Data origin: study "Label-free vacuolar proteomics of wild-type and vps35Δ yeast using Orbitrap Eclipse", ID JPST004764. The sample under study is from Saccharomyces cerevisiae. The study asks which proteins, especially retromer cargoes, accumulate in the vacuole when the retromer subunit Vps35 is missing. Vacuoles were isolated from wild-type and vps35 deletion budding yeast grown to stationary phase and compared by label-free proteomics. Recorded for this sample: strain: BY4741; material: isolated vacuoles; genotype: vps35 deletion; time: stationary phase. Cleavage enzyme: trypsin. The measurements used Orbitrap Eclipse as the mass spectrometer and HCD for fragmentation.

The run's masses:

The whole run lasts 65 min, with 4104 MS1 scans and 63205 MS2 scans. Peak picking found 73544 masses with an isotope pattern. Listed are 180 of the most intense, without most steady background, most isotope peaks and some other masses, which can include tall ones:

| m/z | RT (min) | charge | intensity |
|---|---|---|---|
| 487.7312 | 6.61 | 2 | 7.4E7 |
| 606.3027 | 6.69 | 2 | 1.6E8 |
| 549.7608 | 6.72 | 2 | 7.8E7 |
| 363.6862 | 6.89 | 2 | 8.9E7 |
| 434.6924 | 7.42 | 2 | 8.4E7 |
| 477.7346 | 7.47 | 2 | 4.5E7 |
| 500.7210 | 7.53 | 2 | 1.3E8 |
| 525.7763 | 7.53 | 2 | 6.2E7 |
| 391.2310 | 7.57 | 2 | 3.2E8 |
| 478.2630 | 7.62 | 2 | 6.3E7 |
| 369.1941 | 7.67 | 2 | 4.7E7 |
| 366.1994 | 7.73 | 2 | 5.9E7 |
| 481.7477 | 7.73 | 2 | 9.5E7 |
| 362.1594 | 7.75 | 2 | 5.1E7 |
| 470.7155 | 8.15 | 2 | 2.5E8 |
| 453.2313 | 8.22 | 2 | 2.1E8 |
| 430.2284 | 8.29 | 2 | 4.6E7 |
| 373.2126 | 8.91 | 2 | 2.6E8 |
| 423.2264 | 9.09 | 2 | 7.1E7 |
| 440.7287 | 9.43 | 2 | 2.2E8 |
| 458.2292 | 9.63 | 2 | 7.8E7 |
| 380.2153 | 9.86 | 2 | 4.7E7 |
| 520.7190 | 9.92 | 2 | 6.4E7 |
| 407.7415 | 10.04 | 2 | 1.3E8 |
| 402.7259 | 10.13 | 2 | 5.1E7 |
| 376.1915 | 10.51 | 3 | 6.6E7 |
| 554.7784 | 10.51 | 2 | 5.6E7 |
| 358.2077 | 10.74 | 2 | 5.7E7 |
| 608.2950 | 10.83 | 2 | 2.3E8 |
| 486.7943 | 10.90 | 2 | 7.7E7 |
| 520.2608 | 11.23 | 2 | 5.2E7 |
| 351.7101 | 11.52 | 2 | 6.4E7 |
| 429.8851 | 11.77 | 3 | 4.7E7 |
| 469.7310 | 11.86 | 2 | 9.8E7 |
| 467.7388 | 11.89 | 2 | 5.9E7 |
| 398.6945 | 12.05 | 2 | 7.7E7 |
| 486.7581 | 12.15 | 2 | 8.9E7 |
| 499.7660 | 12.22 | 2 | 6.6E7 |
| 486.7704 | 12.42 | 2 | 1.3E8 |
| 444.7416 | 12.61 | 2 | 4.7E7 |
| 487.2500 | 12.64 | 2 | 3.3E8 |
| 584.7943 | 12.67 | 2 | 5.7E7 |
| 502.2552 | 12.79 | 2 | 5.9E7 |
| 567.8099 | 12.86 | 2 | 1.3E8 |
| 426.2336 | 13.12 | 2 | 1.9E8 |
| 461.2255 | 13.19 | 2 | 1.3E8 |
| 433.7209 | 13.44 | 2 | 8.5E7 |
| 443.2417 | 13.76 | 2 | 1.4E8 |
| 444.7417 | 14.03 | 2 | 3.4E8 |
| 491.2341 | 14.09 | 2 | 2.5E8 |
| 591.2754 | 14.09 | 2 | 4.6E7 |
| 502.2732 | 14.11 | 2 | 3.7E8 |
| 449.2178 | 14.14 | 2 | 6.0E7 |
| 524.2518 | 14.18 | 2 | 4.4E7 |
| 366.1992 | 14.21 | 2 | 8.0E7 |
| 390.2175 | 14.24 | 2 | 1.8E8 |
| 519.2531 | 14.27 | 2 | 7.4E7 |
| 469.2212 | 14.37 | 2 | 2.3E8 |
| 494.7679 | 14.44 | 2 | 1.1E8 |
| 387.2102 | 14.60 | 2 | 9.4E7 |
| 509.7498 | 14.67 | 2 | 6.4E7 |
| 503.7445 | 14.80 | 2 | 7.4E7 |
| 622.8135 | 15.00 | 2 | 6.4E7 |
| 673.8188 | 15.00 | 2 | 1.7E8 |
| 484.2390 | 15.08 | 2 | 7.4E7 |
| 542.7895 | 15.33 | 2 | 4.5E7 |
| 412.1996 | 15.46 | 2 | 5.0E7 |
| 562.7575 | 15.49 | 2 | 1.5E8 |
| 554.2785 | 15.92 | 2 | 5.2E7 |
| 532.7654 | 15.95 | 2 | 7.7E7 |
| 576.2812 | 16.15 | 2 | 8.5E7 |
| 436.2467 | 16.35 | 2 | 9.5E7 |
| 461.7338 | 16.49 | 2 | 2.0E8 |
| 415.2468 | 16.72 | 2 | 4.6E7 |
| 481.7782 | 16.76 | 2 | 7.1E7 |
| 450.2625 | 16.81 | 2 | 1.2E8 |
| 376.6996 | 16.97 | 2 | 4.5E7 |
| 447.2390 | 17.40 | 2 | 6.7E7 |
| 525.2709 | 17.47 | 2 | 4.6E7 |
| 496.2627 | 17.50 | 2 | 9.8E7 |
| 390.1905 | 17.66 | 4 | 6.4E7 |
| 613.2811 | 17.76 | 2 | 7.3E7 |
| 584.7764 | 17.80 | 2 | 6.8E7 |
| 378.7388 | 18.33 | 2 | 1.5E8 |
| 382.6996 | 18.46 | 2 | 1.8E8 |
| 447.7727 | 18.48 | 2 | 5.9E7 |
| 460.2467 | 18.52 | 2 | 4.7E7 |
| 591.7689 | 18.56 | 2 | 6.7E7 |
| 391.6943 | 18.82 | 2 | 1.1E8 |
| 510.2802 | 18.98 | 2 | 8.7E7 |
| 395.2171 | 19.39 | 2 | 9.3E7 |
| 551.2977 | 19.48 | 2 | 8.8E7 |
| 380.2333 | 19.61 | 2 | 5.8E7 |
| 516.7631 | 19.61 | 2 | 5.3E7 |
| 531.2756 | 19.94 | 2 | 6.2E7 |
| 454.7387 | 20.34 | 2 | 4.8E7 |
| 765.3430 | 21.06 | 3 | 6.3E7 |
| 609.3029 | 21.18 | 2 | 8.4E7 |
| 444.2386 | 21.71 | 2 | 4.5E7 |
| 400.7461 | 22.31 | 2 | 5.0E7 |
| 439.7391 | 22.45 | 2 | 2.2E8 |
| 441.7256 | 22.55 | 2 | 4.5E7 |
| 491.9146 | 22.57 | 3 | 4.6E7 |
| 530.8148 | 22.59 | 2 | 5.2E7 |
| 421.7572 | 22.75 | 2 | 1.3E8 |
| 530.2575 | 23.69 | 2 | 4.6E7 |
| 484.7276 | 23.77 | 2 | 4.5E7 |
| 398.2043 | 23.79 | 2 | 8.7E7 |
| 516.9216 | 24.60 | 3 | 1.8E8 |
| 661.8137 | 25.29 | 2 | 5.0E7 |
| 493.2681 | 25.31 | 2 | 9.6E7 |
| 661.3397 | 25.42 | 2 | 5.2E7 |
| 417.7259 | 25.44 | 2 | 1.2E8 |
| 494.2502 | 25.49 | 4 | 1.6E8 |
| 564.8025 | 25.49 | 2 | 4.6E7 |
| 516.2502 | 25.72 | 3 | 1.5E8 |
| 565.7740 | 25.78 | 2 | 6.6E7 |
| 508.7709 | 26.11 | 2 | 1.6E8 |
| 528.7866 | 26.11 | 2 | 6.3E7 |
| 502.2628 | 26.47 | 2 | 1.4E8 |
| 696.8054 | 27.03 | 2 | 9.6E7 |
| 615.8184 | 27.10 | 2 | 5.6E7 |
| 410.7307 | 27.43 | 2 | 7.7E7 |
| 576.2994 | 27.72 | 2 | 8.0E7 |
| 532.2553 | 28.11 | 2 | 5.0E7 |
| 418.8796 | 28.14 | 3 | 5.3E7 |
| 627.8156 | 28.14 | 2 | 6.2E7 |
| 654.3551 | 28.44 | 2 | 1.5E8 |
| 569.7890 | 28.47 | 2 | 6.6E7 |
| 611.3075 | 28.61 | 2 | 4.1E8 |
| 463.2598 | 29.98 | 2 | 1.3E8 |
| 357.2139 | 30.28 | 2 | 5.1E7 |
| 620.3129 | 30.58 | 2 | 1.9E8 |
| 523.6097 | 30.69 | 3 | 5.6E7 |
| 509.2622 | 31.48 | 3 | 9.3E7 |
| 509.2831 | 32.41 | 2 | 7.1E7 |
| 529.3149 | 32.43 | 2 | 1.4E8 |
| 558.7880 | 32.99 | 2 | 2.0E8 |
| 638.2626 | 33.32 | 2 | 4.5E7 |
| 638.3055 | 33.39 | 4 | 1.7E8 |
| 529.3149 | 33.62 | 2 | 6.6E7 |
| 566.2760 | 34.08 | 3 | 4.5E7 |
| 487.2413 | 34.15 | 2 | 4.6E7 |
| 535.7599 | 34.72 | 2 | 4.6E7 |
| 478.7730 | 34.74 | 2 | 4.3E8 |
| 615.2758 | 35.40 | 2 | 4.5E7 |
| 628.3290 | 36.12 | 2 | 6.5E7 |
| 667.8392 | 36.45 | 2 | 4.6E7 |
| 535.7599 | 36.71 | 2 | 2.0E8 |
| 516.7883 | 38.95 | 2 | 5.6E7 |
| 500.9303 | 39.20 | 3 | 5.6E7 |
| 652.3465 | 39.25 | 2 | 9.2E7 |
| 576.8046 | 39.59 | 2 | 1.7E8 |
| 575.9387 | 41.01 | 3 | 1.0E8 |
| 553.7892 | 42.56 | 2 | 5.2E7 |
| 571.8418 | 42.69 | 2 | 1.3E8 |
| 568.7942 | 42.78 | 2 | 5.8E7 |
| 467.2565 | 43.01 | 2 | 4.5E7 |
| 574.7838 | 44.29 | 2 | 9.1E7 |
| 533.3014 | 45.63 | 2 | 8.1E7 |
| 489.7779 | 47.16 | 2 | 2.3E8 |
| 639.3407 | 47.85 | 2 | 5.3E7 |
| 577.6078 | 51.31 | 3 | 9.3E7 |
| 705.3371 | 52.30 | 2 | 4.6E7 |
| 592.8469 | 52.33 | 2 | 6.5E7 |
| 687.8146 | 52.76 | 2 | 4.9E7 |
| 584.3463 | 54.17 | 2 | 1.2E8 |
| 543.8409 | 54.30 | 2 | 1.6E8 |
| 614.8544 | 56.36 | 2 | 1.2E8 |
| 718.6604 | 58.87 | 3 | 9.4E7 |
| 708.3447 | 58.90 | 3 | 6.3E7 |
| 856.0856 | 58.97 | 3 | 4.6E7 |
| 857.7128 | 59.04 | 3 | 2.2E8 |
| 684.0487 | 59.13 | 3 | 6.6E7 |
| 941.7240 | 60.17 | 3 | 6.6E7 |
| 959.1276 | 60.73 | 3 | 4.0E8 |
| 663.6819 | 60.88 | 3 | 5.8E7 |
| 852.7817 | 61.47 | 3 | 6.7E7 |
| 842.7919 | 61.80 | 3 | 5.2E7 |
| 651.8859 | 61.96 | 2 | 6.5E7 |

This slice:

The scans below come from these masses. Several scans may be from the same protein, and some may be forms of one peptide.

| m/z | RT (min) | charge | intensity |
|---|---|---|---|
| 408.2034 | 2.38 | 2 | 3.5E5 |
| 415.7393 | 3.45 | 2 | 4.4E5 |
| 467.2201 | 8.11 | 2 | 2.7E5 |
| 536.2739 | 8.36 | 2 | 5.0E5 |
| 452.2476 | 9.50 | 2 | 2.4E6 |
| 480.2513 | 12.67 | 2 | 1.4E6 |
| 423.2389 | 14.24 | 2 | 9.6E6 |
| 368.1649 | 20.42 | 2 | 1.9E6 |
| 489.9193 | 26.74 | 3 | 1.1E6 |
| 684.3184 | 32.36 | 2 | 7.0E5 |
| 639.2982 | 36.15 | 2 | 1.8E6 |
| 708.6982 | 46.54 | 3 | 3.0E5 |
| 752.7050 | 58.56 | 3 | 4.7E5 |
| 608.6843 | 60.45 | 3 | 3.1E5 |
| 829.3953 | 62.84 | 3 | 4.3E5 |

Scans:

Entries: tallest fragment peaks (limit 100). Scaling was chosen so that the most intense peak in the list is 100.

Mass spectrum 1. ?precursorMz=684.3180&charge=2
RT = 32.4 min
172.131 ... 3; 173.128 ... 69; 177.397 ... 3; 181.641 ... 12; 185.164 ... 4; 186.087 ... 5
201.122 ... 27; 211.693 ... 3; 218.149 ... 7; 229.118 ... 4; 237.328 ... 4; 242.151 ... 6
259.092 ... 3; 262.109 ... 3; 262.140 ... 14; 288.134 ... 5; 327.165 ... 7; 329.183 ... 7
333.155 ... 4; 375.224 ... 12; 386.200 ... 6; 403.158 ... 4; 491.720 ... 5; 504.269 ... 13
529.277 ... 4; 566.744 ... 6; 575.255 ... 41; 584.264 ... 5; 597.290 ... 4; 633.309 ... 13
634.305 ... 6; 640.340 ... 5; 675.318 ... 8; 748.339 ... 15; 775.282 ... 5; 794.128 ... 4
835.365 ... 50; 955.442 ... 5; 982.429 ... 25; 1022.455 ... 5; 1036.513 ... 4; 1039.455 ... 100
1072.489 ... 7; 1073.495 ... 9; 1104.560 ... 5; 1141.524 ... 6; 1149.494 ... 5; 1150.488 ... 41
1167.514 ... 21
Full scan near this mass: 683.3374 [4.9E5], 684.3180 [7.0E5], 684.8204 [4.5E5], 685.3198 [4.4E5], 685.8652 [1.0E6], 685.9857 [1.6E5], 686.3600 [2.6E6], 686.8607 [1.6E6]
Sequences that fit: {"SLQGFSDEELDK": "very strong"}
Protein: Ubiquitin carboxyl-terminal hydrolase 15 (UBP15, P50101)
Assigned peaks:
  173.128 a2
  186.087 int. QG
  201.122 b2
  229.118 int. LD
  242.151 int. LQ
  259.092 int. EE
  262.140 y2
  329.183 b3
  333.155 int. QGF
  375.224 y3
  386.200 b4
  491.720 y8²⁺
  504.269 y4
  575.255 y10-H2O²⁺
  584.264 y10²⁺
  633.309 y5
  675.318 parent-H2O²⁺
  748.339 y6
  835.365 y7
  982.429 y8
  1039.455 y9
  1149.494 y10-H2O
  1150.488 y10-NH3
  1167.514 y10

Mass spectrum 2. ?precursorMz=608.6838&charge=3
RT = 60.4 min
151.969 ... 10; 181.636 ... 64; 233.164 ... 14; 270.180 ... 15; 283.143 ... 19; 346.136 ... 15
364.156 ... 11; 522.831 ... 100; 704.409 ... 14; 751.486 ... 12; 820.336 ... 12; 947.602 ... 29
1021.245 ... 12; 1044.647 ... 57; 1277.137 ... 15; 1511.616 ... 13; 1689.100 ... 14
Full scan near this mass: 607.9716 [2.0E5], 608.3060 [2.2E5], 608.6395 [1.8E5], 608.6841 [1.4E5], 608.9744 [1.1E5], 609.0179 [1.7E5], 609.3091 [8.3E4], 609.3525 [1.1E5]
Sequences that fit: {"GVIFESFPPVLHLQLK": "strong"}
Protein: Ubiquitin carboxyl-terminal hydrolase 15 (UBP15, P50101)
Assigned peaks:
  270.180 b3
  522.831 y9²⁺
  704.409 y12²⁺
  751.486 y6
  947.602 y8
  1044.647 y9

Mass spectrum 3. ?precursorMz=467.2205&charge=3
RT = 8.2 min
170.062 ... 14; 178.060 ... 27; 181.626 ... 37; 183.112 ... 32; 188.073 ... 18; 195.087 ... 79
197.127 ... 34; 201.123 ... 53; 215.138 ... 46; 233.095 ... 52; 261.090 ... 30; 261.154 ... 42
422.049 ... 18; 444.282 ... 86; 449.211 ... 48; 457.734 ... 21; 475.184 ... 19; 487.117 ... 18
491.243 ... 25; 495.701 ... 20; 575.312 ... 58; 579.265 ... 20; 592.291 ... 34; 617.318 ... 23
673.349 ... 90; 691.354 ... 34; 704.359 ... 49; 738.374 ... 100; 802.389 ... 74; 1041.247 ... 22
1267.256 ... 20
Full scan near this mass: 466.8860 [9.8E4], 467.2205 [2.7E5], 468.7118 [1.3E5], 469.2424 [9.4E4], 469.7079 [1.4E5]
Sequences that fit: unknown

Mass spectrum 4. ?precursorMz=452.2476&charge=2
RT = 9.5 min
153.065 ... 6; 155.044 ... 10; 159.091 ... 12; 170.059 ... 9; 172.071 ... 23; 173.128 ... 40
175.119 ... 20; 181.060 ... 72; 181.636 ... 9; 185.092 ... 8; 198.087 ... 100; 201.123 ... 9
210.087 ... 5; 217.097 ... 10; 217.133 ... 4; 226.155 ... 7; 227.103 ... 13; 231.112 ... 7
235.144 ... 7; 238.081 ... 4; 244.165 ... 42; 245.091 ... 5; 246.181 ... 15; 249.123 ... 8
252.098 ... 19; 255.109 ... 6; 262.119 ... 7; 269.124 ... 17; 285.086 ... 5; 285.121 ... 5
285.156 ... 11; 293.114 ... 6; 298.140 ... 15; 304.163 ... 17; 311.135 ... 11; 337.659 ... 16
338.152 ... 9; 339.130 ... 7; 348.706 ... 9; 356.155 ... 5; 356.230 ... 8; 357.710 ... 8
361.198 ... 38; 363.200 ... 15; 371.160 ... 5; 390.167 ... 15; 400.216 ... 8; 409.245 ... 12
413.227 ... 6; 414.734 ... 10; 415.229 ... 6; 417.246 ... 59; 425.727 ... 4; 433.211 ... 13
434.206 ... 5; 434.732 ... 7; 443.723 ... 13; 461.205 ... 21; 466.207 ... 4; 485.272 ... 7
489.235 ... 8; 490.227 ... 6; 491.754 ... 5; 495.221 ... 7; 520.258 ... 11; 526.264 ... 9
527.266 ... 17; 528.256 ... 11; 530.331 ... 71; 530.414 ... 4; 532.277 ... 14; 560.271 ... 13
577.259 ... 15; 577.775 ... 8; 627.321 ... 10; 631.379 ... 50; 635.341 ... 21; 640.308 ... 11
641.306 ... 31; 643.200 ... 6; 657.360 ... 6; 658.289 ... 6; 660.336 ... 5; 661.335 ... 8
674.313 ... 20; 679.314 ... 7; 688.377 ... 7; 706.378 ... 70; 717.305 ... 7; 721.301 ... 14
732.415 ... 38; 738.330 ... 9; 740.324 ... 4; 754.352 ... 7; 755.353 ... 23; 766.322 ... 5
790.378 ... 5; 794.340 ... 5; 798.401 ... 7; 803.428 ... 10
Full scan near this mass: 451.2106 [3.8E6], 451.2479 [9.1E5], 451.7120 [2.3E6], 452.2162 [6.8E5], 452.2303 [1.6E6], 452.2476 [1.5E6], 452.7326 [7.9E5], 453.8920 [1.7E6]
Sequences that fit: {"GNTTLGNVK": "very strong"}
Protein: Transcriptional regulator MIT1 (MIT1, P40002)
Assigned peaks:
  155.044 b2-NH3
  172.071 b2
  246.181 y2
  255.109 b3-H2O
  285.156 int. LGN
  356.155 b4-H2O
  357.710 y7-H2O²⁺
  400.216 y4-NH3
  414.734 y8-H2O²⁺
  415.229 y8-NH3²⁺
  417.246 y4
  526.264 b6-H2O
  530.331 y5
  631.379 y6
  640.308 b7-H2O

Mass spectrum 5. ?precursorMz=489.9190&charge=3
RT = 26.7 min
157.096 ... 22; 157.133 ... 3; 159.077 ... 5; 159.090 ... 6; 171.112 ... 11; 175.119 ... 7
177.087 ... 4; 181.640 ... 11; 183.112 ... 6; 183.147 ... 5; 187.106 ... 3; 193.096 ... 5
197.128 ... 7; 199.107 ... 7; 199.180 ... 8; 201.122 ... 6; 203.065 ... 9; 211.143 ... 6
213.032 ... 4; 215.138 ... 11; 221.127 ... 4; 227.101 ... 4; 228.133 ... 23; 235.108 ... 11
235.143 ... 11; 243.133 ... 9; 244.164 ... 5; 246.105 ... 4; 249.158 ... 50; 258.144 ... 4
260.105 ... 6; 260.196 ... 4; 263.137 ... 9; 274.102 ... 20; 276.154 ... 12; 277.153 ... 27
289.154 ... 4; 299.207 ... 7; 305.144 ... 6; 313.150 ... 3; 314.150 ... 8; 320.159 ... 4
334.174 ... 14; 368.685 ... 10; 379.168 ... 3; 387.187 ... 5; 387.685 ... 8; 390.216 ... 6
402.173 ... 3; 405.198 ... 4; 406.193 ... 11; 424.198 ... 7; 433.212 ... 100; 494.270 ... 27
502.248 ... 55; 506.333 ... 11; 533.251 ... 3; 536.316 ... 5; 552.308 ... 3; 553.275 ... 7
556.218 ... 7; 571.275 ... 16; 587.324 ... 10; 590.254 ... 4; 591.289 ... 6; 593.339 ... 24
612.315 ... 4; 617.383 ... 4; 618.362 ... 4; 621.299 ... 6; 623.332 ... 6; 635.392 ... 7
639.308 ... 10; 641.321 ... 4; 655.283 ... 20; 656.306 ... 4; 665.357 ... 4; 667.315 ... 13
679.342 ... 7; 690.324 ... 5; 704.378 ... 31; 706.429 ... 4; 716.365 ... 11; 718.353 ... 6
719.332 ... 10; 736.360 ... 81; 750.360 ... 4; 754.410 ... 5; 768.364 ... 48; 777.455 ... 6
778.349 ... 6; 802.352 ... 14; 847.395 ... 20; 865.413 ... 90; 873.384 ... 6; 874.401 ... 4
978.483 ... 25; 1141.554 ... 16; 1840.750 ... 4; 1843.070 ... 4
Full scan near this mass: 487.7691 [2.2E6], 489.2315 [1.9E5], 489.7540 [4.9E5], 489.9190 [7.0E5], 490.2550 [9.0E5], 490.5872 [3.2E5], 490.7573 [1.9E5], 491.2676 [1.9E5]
Sequences that fit: {"GVAVYLEPHPEEK": "very strong"}
Protein: Ubiquitin carboxyl-terminal hydrolase 15 (UBP15, P50101)
Assigned peaks:
  157.096 b2
  171.112 int. VA
  199.107 int. EP-CO
  215.138 int. LE-CO
  227.101 int. EP
  228.133 b3
  235.143 int. VY-CO
  243.133 int. LE
  249.158 int. YL-CO
  258.144 y2-H2O
  263.137 int. VY
  276.154 y2
  277.153 int. YL
  320.159 y5²⁺
  334.174 int. AVY
  368.685 y6²⁺
  387.187 y3-H2O
  405.198 y3
  406.193 int. YLE
  424.198 y7-H2O²⁺
  433.212 y7²⁺
  502.248 y4
  571.275 y9²⁺
  590.254 int. PHPEE
  621.299 y5-H2O
  639.308 y5
  718.353 y6-H2O
  719.332 y6-NH3
  736.360 y6
  847.395 y7-H2O
  865.413 y7
  978.483 y8
  1141.554 y9

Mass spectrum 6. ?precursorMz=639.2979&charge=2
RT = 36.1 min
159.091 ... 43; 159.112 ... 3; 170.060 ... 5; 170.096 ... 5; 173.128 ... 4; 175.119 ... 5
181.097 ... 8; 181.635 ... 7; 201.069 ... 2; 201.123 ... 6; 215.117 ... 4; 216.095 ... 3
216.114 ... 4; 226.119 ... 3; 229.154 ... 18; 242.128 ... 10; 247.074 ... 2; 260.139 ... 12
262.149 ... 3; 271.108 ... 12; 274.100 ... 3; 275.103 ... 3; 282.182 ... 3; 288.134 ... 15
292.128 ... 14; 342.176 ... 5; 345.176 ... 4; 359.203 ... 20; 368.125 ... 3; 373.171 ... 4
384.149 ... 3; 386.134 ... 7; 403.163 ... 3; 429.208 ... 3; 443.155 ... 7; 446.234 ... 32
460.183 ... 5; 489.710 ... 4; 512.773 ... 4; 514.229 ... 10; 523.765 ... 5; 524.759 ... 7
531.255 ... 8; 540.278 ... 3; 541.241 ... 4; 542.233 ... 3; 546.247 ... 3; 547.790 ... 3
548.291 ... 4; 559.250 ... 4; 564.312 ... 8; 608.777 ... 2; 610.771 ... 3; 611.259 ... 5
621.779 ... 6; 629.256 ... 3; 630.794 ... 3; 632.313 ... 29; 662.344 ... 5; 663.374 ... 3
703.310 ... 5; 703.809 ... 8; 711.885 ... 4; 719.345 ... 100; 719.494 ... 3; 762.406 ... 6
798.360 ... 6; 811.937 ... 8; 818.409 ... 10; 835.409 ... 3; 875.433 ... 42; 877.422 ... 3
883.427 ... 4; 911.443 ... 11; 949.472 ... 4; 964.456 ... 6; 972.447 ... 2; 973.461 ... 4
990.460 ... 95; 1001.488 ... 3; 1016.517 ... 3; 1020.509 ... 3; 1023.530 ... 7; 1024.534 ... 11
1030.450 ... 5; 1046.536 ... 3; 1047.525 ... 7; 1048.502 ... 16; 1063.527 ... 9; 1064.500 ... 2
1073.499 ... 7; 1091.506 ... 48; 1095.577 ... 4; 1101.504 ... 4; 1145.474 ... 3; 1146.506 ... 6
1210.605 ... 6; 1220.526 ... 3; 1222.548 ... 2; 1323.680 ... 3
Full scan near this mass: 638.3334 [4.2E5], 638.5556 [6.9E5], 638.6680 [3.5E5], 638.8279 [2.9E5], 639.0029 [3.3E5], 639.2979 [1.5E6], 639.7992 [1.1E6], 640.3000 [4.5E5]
Sequences that fit: {"WTDGVSWSPSR": "very strong"}
Protein: Transcriptional regulator MIT1 (MIT1, P40002)
Assigned peaks:
  159.091 immonium W
  175.119 y1
  260.139 a2
  262.149 y2
  274.100 int. TDG
  288.134 b2
  342.176 y3-NH3
  359.203 y3
  373.171 int. TDGV
  403.163 b3
  429.208 y4-NH3
  446.234 y4
  460.183 b4
  531.255 a5
  541.241 b5-H2O
  559.250 b5
  632.313 y5
  719.345 y6
  818.409 y7
  875.433 y8
  972.447 y9-H2O
  990.460 y9
  1073.499 y10-H2O
  1091.506 y10

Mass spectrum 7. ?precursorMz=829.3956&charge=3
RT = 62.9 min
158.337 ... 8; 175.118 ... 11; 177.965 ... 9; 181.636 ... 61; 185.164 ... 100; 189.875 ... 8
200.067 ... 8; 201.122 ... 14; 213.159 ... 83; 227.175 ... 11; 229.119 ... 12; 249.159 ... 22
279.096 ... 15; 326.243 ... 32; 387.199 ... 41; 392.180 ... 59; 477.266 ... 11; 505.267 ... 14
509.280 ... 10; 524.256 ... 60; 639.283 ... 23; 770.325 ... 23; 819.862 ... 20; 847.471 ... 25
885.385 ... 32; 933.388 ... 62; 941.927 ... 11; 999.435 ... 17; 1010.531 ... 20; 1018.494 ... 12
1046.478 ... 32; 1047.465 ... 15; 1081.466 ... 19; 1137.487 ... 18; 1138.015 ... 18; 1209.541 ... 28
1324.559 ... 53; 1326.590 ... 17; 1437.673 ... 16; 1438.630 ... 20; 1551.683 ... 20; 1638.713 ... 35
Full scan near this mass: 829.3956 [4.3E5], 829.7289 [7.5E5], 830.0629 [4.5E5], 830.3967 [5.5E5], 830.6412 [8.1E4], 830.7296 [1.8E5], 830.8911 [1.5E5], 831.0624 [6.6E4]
Sequences that fit: {"VILYDIMSNLDYIYMDHPDR": "very strong"}
Protein: Ubiquitin carboxyl-terminal hydrolase 15 (UBP15, P50101)
Assigned peaks:
  175.118 y1
  185.164 a2
  201.122 int. DI-CO
  213.159 b2
  227.175 int. IL
  229.119 int. DI
  279.096 int. YD
  326.243 b3
  387.199 y3
  392.180 int. LYD
  505.267 int. ILYD
  524.256 y4
  639.283 y5
  770.325 y6
  819.862 y13²⁺
  885.385 y14²⁺
  933.388 y7
  941.927 y15²⁺
  999.435 y16²⁺
  1046.478 y8
  1209.541 y9
  1324.559 y10
  1551.683 y12
  1638.713 y13

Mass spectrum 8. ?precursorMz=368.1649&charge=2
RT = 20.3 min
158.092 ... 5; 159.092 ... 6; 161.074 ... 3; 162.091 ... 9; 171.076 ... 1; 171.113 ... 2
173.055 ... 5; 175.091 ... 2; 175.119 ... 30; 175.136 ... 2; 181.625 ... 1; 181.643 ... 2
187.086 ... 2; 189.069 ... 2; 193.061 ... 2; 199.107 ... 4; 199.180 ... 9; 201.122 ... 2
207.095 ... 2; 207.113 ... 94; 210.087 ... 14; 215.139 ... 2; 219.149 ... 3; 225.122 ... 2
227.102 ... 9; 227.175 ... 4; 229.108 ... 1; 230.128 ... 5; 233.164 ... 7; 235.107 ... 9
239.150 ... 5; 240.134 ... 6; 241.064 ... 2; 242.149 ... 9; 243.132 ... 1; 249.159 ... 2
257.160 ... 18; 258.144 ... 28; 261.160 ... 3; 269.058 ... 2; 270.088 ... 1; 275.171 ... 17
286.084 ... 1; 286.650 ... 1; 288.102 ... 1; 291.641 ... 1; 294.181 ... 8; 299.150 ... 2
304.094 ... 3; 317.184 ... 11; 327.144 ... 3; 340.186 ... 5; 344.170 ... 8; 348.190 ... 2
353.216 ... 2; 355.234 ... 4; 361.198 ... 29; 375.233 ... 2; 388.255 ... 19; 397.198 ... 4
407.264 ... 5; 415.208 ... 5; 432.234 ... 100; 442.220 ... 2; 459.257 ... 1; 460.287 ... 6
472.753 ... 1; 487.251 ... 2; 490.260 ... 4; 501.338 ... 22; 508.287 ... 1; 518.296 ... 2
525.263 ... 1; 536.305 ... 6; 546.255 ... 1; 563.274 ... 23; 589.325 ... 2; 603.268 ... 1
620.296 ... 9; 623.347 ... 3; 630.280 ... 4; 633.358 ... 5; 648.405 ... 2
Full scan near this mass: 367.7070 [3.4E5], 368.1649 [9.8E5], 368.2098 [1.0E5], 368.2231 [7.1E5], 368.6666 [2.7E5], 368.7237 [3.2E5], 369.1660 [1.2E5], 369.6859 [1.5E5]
Sequences that fit: unidentified

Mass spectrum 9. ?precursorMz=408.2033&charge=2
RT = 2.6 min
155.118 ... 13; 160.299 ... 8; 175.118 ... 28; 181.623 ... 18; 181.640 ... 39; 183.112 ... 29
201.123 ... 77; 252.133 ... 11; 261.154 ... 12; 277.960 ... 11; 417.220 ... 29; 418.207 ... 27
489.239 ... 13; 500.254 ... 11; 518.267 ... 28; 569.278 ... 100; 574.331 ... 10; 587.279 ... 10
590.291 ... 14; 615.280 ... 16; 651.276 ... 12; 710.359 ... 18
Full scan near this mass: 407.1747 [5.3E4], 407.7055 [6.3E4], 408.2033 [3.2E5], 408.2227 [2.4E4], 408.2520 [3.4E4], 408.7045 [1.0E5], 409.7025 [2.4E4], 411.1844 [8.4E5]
Sequences that fit: unidentified

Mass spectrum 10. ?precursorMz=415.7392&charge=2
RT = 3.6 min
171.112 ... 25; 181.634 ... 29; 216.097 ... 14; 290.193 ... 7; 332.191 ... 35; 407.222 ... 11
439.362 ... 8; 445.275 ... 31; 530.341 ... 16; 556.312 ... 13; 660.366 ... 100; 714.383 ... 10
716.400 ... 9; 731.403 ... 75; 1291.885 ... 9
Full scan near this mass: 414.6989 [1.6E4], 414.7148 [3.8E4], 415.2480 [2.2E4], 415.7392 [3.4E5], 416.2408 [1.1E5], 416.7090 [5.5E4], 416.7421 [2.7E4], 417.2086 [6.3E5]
Sequences that fit: {"VASQLGQK": "very strong"}
Protein: Pyrroline-5-carboxylate reductase (PRO3, P32263)
Assigned peaks:
  171.112 b2
  216.097 int. SQ
  332.191 y3
  407.222 parent-NH3²⁺
  445.275 y4
  556.312 b6
  660.366 y6
  731.403 y7

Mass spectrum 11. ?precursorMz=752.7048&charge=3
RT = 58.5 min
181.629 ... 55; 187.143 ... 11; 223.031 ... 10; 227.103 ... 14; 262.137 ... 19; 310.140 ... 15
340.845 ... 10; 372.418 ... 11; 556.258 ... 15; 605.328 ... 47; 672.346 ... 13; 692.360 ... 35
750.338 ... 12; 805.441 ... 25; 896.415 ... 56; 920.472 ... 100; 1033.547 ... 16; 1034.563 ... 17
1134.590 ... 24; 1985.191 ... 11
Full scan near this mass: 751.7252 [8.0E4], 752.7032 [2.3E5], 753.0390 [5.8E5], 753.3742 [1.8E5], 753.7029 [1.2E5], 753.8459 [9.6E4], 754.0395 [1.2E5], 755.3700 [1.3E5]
Sequences that fit: {"VNDKYEFPETIDLSPFVDK": "strong"}
Protein: Ubiquitin carboxyl-terminal hydrolase 15 (UBP15, P50101)
Assigned peaks:
  227.103 int. PE
  262.137 y2
  556.258 int. PETID
  605.328 y5
  672.346 y12-NH3²⁺
  692.360 y6
  805.441 y7
  896.415 b7
  920.472 y8
  1033.547 y9
  1134.590 y10

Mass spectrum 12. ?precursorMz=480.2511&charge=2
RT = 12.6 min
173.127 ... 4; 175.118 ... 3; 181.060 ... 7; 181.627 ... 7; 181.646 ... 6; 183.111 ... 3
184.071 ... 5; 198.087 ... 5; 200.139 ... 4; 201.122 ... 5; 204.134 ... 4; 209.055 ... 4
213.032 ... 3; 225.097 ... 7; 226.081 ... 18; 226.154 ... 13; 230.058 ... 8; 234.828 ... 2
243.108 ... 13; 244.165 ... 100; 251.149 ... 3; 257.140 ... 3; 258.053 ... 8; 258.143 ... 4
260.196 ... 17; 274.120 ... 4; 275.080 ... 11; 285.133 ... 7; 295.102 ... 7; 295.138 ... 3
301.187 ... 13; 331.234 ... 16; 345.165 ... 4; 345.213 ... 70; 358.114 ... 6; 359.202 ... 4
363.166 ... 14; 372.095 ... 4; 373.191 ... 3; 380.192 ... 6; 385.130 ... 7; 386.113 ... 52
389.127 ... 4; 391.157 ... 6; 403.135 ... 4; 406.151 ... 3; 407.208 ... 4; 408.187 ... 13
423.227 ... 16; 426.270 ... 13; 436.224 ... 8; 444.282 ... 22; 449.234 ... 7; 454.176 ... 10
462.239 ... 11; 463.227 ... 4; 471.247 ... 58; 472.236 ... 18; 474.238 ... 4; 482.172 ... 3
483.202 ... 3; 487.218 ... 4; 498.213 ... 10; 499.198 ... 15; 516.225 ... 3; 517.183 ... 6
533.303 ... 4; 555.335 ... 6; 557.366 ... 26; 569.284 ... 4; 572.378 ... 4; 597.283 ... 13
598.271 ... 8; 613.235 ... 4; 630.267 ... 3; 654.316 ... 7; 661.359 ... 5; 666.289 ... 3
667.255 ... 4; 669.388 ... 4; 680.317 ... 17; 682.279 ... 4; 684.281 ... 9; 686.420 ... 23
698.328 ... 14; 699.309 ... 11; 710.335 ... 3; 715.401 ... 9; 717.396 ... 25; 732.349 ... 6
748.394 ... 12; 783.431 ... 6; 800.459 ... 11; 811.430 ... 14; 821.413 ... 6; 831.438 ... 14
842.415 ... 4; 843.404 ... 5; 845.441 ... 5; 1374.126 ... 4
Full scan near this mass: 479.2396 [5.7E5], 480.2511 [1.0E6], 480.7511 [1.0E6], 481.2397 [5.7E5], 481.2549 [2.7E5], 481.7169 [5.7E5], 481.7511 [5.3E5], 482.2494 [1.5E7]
Sequences that fit: {"QNC[+57.0215]LVTPK": "very strong"}
Protein: Transcriptional regulator MIT1 (MIT1, P40002)
Assigned peaks:
  173.127 int. VT-CO
  183.111 int. VT-H2O
  201.122 int. VT
  225.097 b2-H2O
  226.081 b2-NH3
  226.154 y2-H2O
  243.108 b2
  244.165 y2
  274.120 int. C[+57.0215]L
  275.080 int. NC[+57.0215]
  345.213 y3
  359.202 y6²⁺
  373.191 int. C[+57.0215]LV
  385.130 b3-H2O
  386.113 b3-NH3
  403.135 b3
  426.270 y4-H2O
  444.282 y4
  471.247 parent-H2O²⁺
  474.238 int. C[+57.0215]LVT
  498.213 b4-H2O
  499.198 b4-NH3
  516.225 b4
  557.366 y5
  597.283 b5-H2O
  598.271 b5-NH3
  698.328 b6-H2O
  699.309 b6-NH3
  717.396 y6
  831.438 y7

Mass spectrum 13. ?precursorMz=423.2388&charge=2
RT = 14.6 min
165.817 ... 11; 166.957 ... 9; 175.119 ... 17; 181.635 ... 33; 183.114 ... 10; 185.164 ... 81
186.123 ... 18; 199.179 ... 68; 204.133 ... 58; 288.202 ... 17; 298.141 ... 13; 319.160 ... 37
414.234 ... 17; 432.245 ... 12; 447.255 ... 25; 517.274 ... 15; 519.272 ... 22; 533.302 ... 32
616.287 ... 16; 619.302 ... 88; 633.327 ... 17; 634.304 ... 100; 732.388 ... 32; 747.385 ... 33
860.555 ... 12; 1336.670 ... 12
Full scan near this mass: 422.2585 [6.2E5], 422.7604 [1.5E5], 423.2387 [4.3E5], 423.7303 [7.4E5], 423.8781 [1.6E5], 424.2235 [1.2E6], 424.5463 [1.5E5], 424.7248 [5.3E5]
Sequences that fit: {"LQATLDGK": "very strong"}
Protein: Transcriptional regulator MIT1 (MIT1, P40002)
Assigned peaks:
  186.123 y2-H2O
  204.133 y2
  319.160 y3
  414.234 b4
  432.245 y4
  732.388 y7

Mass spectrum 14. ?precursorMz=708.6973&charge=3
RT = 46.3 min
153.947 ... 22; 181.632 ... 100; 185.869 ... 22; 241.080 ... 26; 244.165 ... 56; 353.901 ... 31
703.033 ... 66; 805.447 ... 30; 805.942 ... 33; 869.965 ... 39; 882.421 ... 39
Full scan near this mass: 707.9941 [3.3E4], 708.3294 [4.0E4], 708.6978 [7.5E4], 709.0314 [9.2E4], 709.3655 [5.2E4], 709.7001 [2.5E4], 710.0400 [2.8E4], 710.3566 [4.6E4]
Sequences that fit: {"QEQEEDLLRPVLESDVPK": "weak"}
Protein: Ubiquitin carboxyl-terminal hydrolase 15 (UBP15, P50101), if the peptide is right
Assigned peaks:
  241.080 b2-NH3
  244.165 y2
  703.033 parent-NH3³⁺
  805.447 y14²⁺
  805.942 y14²⁺ isotope
  869.965 y15²⁺
  882.421 b15-H2O²⁺

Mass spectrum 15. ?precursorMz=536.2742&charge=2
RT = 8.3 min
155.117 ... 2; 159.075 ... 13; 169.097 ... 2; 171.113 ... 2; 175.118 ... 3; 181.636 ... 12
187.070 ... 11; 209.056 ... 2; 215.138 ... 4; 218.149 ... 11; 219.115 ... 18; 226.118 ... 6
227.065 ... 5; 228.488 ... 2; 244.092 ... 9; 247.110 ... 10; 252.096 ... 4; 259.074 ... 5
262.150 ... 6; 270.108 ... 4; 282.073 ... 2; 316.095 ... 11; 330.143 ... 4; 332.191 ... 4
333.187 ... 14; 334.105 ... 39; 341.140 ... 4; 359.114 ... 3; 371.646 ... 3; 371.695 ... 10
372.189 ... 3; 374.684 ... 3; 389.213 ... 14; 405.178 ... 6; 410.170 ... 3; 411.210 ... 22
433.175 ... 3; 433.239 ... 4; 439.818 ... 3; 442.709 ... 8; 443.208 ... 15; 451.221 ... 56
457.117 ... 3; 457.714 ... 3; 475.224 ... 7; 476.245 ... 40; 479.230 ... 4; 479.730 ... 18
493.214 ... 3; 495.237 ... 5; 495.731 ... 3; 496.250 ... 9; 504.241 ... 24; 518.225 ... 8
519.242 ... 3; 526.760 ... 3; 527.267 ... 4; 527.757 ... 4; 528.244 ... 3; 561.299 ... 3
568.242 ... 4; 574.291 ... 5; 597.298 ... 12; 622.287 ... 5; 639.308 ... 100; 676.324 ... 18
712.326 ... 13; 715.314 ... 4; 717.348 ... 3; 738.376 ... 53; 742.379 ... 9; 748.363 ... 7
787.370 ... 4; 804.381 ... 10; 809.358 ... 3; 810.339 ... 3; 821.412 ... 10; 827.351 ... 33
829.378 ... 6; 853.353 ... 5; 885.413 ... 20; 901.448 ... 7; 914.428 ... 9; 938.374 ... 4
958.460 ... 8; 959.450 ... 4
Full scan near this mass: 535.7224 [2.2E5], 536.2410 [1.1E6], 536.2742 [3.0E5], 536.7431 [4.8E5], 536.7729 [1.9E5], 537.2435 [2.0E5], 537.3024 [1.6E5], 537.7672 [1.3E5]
Sequences that fit: {"LGPQDQSQAK": "very strong"}
Protein: Altered inheritance of mitochondria protein 21 (AIM21, P40563)
Assigned peaks:
  171.113 b2
  218.149 y2
  433.239 y4
  442.709 y8-NH3²⁺
  451.221 y8²⁺
  479.730 y9²⁺
  527.267 parent-H2O²⁺
  527.757 parent-NH3²⁺
  561.299 y5
  622.287 b6-NH3
  639.308 b6
  676.324 y6
  804.381 y7
  958.460 y9
Looks chimeric with: GEM[+15.9949]VYSGNAK (2+), giving b2 187.070, y3 332.191, b3 334.105, y4 389.213, b4 433.175, y5 476.245, y7 738.376, y8 885.413

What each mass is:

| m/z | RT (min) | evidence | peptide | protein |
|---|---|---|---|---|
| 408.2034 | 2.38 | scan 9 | unknown | - |
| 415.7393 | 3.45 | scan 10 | VASQLGQK | PRO3 |
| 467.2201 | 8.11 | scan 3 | unknown | - |
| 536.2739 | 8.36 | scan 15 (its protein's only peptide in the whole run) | LGPQDQSQAK | AIM21 (rests on one peptide) |
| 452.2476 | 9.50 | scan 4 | GNTTLGNVK | MIT1 |
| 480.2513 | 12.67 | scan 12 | QNC[+57.0215]LVTPK | MIT1 |
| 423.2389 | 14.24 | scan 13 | LQATLDGK | MIT1 |
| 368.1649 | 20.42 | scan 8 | unknown | - |
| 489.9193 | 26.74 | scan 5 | GVAVYLEPHPEEK | UBP15 |
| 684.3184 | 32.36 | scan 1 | SLQGFSDEELDK | UBP15 |
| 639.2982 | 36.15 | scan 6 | WTDGVSWSPSR | MIT1 |
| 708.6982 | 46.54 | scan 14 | QEQEEDLLRPVLESDVPK (uncertain) | UBP15, if the peptide is right |
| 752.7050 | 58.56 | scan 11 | VNDKYEFPETIDLSPFVDK | UBP15 |
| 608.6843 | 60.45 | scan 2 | GVIFESFPPVLHLQLK | UBP15 |
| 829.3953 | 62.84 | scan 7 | VILYDIMSNLDYIYMDHPDR | UBP15 |

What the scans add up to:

- Scans 1, 2, 5, 7 and 11: 5 peptides of Ubiquitin carboxyl-terminal hydrolase 15 (UBP15, P50101). These scans cover residues 82-94, 383-398, 412-430 and 1184-1215 of its 1230 residues. Scan 14 may belong here too.
- Scans 4, 6, 12 and 13: 4 peptides of Transcriptional regulator MIT1 (MIT1, P40002). These scans cover residues 21-28, 63-73, 199-206 and 225-233 of its 666 residues.